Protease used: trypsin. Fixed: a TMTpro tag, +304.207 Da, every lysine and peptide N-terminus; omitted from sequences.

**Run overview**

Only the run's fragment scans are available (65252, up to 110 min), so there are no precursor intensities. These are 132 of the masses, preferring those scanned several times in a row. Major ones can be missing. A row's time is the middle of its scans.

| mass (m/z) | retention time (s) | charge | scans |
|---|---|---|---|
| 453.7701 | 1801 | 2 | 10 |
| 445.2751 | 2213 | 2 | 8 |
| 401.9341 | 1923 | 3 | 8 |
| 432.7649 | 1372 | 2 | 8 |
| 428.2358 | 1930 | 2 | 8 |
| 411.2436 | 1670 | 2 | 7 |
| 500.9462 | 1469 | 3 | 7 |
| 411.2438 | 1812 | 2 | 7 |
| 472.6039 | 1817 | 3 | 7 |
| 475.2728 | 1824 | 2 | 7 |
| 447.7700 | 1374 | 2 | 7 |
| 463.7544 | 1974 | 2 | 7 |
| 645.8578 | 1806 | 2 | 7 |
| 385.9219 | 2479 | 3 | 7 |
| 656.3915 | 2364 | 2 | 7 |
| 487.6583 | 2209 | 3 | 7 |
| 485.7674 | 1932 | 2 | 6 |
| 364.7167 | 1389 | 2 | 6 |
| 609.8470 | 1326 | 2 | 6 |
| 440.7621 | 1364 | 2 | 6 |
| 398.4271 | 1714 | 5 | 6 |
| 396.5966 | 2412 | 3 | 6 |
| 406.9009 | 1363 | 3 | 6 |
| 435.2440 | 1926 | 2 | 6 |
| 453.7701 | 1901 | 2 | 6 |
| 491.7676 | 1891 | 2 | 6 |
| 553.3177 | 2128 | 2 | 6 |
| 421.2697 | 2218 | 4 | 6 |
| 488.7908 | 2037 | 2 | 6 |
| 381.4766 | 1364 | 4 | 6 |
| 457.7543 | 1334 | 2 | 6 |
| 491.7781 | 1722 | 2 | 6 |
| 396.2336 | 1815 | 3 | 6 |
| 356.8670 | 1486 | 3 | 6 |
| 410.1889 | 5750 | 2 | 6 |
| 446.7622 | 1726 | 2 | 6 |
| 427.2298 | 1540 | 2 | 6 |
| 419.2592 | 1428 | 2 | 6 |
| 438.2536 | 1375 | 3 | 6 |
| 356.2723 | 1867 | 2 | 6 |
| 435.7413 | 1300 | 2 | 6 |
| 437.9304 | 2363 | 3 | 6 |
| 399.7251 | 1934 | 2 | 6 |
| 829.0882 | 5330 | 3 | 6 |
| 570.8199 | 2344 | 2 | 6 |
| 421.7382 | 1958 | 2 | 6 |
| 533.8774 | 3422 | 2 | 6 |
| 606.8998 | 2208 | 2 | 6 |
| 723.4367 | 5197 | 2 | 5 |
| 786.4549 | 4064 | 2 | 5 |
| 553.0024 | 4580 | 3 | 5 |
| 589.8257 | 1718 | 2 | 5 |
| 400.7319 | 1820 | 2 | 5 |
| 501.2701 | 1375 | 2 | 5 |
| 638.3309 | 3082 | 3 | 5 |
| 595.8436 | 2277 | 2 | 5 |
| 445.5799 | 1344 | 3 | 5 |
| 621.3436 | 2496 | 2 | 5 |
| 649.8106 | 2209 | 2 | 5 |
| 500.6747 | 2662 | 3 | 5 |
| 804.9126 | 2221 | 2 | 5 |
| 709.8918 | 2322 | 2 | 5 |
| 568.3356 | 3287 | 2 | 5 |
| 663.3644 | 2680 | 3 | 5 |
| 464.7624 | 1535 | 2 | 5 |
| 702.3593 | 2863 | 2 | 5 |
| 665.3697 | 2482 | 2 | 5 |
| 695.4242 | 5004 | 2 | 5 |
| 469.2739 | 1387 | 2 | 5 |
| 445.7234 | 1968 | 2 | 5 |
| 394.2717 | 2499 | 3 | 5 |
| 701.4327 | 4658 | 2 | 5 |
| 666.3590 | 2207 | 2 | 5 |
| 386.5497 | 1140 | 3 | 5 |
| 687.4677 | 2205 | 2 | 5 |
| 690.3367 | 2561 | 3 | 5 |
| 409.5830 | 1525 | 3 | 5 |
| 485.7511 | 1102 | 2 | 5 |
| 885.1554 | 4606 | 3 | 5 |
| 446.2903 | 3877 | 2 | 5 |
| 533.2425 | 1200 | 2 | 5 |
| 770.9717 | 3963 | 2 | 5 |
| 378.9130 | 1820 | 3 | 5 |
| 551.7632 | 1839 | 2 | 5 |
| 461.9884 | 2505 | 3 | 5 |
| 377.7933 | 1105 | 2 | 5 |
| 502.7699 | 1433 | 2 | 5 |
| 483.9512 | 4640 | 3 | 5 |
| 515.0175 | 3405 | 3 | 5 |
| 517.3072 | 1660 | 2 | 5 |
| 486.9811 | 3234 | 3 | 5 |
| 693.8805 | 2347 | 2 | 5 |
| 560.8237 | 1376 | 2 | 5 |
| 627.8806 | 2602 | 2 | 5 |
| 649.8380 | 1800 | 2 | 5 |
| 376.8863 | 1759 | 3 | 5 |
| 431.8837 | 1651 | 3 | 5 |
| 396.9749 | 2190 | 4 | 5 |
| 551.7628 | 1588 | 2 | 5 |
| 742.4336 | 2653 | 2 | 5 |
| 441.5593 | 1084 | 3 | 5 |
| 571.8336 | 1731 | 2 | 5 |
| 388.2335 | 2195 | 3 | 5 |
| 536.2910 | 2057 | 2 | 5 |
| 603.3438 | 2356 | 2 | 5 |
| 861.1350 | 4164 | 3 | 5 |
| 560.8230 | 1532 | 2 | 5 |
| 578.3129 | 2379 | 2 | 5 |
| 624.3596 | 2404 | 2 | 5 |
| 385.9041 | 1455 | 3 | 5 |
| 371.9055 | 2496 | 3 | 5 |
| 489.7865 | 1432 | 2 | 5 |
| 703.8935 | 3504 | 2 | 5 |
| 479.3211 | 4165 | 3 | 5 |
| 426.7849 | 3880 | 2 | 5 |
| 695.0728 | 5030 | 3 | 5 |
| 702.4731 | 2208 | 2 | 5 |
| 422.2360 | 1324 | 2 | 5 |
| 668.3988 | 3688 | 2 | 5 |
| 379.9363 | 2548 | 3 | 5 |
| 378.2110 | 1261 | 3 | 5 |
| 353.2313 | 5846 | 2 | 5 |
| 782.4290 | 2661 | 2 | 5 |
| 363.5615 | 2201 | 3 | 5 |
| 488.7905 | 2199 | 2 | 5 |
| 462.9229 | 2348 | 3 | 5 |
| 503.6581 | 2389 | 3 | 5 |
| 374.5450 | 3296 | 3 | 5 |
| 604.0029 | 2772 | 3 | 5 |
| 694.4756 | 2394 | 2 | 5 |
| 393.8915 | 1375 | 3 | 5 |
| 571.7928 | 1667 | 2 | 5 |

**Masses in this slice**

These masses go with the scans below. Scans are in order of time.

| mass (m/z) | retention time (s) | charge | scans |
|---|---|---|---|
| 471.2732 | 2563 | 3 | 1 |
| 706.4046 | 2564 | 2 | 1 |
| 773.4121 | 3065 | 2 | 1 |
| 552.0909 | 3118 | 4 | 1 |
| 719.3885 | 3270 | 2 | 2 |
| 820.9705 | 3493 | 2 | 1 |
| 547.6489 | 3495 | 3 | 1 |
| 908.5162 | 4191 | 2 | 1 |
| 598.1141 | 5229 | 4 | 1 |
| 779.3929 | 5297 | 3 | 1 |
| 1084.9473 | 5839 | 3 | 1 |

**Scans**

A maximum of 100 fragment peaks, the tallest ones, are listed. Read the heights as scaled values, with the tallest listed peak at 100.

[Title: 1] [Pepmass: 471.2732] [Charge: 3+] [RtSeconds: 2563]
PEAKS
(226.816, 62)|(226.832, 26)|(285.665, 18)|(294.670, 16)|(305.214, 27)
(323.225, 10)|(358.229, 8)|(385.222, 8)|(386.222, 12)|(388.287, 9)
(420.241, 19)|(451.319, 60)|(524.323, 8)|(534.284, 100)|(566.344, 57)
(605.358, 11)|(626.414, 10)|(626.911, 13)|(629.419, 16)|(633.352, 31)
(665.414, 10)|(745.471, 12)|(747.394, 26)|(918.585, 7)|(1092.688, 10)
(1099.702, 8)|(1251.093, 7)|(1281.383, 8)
Likeliest peptide: DNVNVDK (99%)
Fragment matches: 305.214 (intact tag), 420.241 (b1), 451.319 (y1), 534.284 (b2), 566.344 (y2), 605.358 (a3), 633.352 (b3), 665.414 (y3), 747.394 (b4)

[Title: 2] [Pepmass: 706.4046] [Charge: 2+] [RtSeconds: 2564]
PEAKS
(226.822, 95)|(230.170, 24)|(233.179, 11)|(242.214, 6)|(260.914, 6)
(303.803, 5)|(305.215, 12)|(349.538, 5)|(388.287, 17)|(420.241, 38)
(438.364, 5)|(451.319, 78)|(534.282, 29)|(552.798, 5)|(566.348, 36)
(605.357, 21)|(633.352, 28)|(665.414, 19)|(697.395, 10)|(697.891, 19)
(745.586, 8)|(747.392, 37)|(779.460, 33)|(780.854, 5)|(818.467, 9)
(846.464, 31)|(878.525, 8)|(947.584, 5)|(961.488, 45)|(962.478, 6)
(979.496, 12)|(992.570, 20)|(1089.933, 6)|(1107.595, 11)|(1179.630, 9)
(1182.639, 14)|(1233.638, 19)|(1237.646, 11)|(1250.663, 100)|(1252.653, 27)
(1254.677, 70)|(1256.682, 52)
Same neutral mass as scan 1, at another charge and at about the same time. The peaks in common include scan 1's b1, b2, b3, b4, y1, y2 and y3.
Likeliest peptide: DNVNVDK (99%)
Fragment matches: 305.215 (intact tag), 420.241 (b1), 451.319 (y1), 534.282 (b2), 566.348 (y2), 605.357 (a3), 633.352 (b3), 665.414 (y3), 697.395 (precursor-H2O²⁺), 697.891 (precursor-NH3²⁺), 747.392 (b4), 779.460 (y4), 818.467 (a5), 846.464 (b5), 878.525 (y5), 961.488 (b6), 992.570 (y6)

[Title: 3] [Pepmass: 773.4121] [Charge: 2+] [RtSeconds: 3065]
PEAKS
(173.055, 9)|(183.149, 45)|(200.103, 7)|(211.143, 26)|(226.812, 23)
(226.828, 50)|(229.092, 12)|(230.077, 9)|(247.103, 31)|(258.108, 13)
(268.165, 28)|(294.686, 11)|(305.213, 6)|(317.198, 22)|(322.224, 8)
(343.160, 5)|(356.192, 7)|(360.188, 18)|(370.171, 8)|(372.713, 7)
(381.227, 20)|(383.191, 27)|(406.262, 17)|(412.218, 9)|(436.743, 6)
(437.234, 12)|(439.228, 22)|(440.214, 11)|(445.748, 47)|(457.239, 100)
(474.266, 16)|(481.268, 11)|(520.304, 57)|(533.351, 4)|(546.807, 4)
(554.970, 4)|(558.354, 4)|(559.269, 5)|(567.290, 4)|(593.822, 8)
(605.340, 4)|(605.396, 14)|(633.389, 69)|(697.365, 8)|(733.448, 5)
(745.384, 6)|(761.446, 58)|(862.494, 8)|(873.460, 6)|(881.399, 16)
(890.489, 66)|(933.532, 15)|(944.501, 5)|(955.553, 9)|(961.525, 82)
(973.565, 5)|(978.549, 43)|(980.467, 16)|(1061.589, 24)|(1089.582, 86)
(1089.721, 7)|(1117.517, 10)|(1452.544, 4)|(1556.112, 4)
Likeliest peptide: TNLQEAQPLGNG (99%)
Fragment matches: 173.055 (y2-NH3), 183.149 (internal PL-CO), 200.103 (internal AQ), 211.143 (internal PL), 229.092 (y3-H2O), 230.077 (y3-NH3), 247.103 (y3), 258.108 (internal QE), 268.165 (internal PLG), 305.213 (intact tag), 343.160 (y4-NH3), 356.192 (internal NLQ), 360.188 (y4), 406.262 (b1), 440.214 (y5-NH3), 457.239 (y5), 520.304 (b2), 605.396 (a3), 633.389 (b3), 733.448 (a4), 761.446 (b4), 862.494 (a5), 873.460 (b5-NH3), 890.489 (b5), 933.532 (a6), 944.501 (b6-NH3), 961.525 (b6), 1061.589 (a7), 1089.582 (b7)

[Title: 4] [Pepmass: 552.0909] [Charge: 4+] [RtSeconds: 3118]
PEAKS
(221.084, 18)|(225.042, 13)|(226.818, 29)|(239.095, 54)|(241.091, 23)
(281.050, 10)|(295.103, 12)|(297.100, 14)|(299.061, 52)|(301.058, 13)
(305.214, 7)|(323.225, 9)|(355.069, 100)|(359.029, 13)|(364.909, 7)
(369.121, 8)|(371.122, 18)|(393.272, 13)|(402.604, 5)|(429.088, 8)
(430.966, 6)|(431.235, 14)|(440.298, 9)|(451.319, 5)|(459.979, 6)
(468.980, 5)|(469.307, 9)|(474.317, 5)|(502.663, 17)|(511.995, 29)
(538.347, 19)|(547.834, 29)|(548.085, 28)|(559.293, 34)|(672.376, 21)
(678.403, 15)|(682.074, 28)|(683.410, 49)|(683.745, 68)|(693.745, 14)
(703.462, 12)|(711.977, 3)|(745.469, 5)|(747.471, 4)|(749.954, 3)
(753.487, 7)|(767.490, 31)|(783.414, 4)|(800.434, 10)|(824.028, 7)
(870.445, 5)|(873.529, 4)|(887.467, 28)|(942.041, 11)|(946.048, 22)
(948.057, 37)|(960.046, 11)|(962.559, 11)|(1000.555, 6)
Likeliest peptide: RKAQLLSQIQQQR (99%)
Fragment matches: 305.214 (intact tag), 364.909 (b4³⁺), 402.604 (b5³⁺), 431.235 (y3), 440.298 (b6³⁺), 469.307 (b7³⁺), 474.317 (b3-NH3²⁺), 511.995 (b8³⁺), 538.347 (b4-NH3²⁺), 547.834 (precursor-NH3⁴⁺), 548.085 (precursor-NH3⁴⁺ 13C), 559.293 (y4), 672.376 (y5), 703.462 (b7²⁺), 767.490 (b8²⁺), 783.414 (y6-NH3), 800.434 (y6), 824.028 (b9²⁺), 870.445 (y7-NH3), 887.467 (y7), 1000.555 (y8)

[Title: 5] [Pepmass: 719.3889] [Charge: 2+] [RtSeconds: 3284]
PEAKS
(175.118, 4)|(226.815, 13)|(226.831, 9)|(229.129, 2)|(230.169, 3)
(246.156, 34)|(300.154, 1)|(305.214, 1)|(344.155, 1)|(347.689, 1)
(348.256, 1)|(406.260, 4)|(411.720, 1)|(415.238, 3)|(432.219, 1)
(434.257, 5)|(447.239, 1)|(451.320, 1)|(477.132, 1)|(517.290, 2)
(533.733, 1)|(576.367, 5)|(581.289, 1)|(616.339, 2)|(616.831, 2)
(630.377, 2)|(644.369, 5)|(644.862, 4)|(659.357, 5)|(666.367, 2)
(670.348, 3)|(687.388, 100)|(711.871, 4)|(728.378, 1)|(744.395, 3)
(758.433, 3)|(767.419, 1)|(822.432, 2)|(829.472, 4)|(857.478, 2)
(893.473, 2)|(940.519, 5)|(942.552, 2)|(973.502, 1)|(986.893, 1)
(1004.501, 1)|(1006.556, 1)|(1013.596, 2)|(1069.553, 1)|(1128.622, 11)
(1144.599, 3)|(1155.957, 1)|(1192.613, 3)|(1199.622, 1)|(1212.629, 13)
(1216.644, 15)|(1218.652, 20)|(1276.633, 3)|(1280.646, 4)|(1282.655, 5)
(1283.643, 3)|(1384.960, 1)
Likeliest peptide: EM[Oxidation]IQALADAR (99%)
Fragment matches: 175.118 (y1), 229.129 (y2-NH3), 246.156 (y2), 305.214 (intact tag), 344.155 (y3-NH3), 406.260 (a1), 432.219 (y4), 434.257 (b1), 517.290 (b2-CH4SO), 581.289 (b2), 616.339 (y6), 630.377 (b3-CH4SO), 687.388 (precursor-CH4SO²⁺), 744.395 (y7), 758.433 (b4-CH4SO), 822.432 (b4), 829.472 (b5-CH4SO), 857.478 (y8), 893.473 (b5), 940.519 (y9-CH4SO), 942.552 (b6-CH4SO), 1004.501 (y9), 1006.556 (b6), 1013.596 (b7-CH4SO), 1128.622 (b8-CH4SO), 1192.613 (b8)

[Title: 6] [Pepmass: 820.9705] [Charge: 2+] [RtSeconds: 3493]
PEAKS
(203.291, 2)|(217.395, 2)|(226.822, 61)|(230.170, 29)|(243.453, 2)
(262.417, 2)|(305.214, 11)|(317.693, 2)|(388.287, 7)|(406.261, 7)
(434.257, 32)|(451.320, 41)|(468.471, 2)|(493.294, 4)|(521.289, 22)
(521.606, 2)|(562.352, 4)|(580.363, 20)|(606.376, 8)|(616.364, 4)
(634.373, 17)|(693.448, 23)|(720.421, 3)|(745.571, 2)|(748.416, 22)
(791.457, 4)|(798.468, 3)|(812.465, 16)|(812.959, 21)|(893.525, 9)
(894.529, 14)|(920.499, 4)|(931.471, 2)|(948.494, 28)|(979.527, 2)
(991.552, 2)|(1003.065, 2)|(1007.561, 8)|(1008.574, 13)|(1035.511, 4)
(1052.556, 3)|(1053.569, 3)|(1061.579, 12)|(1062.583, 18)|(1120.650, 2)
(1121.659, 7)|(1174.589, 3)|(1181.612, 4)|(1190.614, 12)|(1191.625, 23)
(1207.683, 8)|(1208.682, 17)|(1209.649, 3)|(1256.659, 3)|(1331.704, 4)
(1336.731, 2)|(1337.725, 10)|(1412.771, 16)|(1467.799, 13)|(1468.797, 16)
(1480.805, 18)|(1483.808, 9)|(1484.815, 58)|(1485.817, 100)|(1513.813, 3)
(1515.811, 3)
Likeliest peptide: ESLNAELEK (99%)
Fragment matches: 305.214 (intact tag), 406.261 (a1), 434.257 (b1), 451.320 (y1), 493.294 (a2), 521.289 (b2), 562.352 (y2-H2O), 580.363 (y2), 606.376 (a3), 616.364 (b3-H2O), 634.373 (b3), 693.448 (y3), 720.421 (a4), 748.416 (b4), 812.465 (precursor-NH3²⁺), 893.525 (y5), 920.499 (a6), 931.471 (b6-NH3), 948.494 (b6), 1007.561 (y6), 1061.579 (b7), 1120.650 (y7), 1190.614 (b8), 1207.683 (y8)

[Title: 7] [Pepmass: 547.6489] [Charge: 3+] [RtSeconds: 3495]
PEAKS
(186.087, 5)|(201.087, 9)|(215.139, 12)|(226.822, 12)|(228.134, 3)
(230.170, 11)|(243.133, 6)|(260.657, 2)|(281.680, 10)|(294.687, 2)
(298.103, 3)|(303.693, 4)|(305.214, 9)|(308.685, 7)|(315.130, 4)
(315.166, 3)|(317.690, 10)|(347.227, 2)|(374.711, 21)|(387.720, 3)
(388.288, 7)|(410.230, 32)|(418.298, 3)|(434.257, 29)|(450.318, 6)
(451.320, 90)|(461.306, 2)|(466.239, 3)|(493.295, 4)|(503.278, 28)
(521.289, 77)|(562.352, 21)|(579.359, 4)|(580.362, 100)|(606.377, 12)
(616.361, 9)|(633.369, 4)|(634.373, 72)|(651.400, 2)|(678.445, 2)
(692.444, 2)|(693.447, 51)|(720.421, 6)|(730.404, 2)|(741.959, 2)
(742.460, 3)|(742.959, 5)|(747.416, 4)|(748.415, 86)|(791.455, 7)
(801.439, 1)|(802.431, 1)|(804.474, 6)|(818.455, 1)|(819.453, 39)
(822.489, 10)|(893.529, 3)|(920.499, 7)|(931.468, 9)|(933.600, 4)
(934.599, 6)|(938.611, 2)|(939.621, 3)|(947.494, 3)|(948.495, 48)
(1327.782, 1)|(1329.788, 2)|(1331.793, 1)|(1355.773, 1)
The same neutral mass as scan 6, in a different charge state and at about the same time. The peaks in common include scan 6's b2, b3, b4, b6, y1, y2, y3 and y5.
Likeliest peptide: ESLNAELEK (99%)
Fragment matches: 186.087 (internal NA), 201.087 (internal AE), 215.139 (internal EL-CO), 228.134 (internal LN), 243.133 (internal EL), 281.680 (y2-H2O²⁺), 305.214 (intact tag), 315.130 (internal NAE), 315.166 (internal SLN), 347.227 (y3²⁺), 434.257 (b1), 451.320 (y1), 493.295 (a2), 503.278 (b2-H2O), 521.289 (b2), 562.352 (y2-H2O), 580.362 (y2), 606.377 (a3), 616.361 (b3-H2O), 634.373 (b3), 693.447 (y3), 720.421 (a4), 730.404 (b4-H2O), 748.415 (b4), 791.455 (a5), 801.439 (b5-H2O), 802.431 (b5-NH3), 804.474 (y4-H2O), 819.453 (b5), 822.489 (y4), 893.529 (y5), 920.499 (a6), 931.468 (b6-NH3), 948.495 (b6)

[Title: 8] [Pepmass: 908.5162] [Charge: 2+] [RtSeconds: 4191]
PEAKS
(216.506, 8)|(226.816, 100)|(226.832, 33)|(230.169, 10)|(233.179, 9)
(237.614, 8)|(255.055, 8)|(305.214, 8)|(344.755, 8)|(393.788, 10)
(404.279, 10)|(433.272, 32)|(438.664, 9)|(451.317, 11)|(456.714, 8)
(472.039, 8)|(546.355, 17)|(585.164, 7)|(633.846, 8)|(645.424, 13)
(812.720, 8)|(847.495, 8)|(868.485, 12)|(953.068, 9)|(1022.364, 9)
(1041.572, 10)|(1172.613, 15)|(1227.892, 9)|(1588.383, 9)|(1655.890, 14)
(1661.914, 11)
Likeliest peptide: QIVMATGSWSK (65%) / QLVMATGSWSK (35%)
The sequence fits with Ile and with Leu.
Fragment matches for the leading candidate: 305.214 (intact tag), 433.272 (b1), 451.317 (y1), 546.355 (b2), 645.424 (b3), 847.495 (b5), 868.485 (y5)

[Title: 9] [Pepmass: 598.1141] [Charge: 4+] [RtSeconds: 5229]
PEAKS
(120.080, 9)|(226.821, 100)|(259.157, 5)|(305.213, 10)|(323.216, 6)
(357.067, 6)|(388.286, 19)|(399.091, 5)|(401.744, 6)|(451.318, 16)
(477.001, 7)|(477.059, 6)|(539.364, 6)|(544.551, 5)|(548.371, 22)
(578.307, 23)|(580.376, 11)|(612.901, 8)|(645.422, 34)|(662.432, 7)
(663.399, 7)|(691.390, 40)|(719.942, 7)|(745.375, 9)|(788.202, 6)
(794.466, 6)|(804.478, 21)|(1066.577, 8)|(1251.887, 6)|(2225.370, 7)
Likeliest peptide: TDGILFDVFKPPK (99%)
Fragment matches: 120.080 (imm. F), 305.213 (intact tag), 323.216 (y3²⁺), 451.318 (y1), 539.364 (y4²⁺), 548.371 (y2), 578.307 (b3), 580.376 (internal FK), 612.901 (y5²⁺), 645.422 (y3), 662.432 (y6²⁺), 663.399 (a4), 691.390 (b4), 719.942 (y7²⁺), 794.466 (internal DVFK), 804.478 (b5), 1066.577 (b7)

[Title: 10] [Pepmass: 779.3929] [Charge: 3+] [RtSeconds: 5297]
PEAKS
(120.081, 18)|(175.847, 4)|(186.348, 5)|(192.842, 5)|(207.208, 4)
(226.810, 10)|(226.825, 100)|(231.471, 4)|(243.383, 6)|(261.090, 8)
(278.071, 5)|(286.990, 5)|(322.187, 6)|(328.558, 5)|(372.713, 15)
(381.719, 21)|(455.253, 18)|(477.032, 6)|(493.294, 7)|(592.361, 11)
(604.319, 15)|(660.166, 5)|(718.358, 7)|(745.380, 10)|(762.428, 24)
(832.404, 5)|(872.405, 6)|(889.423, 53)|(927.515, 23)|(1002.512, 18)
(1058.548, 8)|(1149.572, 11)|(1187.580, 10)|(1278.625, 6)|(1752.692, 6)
Likeliest peptide: TSVSTFMEFIGNNPNAFR (99%)
Fragment matches: 120.081 (imm. F), 261.090 (internal ME), 322.187 (y2), 493.294 (b2), 592.361 (b3), 604.319 (y5), 718.358 (y6), 762.428 (b5-H2O), 832.404 (y7), 872.405 (y8-NH3), 889.423 (y8), 927.515 (b6), 1002.512 (y9), 1058.548 (b7), 1149.572 (y10), 1187.580 (b8), 1278.625 (y11)

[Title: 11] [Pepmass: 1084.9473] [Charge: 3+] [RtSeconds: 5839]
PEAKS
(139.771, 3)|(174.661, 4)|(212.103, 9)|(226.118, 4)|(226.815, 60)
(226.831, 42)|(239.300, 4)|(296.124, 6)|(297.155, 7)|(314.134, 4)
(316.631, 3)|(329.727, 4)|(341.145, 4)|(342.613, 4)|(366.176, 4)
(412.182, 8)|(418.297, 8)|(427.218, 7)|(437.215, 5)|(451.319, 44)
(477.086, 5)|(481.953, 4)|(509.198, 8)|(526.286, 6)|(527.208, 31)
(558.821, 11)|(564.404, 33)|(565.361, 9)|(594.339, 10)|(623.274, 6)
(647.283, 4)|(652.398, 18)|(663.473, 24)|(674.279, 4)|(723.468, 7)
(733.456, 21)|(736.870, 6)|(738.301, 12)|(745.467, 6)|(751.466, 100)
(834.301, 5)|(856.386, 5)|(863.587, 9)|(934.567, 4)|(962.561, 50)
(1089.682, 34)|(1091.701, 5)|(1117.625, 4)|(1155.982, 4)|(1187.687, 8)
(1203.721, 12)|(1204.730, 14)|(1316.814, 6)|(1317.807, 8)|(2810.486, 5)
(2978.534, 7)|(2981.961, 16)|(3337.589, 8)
Likeliest peptide: LFSVPNPGAADDFLSVINPESLVIK at M+2 (99%)
Fragment matches: 212.103 (internal PN), 226.118 (internal PGA), 296.124 (internal PES-H2O), 297.155 (internal PGAA), 314.134 (internal PES), 341.145 (internal NPE), 366.176 (internal PNPG), 412.182 (internal PGAAD), 418.297 (b1), 427.218 (internal PESL), 437.215 (internal PNPGA), 451.319 (y1), 526.286 (internal PESLV), 527.208 (internal PGAADD), 564.404 (y2), 565.361 (b2), 652.398 (b3), 663.473 (y3), 723.468 (a4), 733.456 (b4-H2O), 751.466 (b4), 863.587 (y5), 934.567 (a6), 962.561 (b6), 1089.682 (y7), 1203.721 (y8), 1204.730 (y8 13C), 1316.814 (y9), 1317.807 (y9 13C)

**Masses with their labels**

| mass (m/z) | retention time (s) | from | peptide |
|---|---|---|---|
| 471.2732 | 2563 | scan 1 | DNVNVDK |
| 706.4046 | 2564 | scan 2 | DNVNVDK |
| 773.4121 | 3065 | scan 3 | TNLQEAQPLGNG |
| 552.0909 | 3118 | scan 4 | RKAQLLSQIQQQR |
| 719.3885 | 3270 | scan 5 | EM[Oxidation]IQALADAR |
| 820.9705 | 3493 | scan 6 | ESLNAELEK |
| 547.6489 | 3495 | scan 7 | ESLNAELEK |
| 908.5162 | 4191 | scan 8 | QIVMATGSWSK (I or L uncertain) |
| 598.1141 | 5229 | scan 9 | TDGILFDVFKPPK |
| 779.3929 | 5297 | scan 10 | TSVSTFMEFIGNNPNAFR |
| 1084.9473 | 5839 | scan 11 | LFSVPNPGAADDFLSVINPESLVIK at M+2 |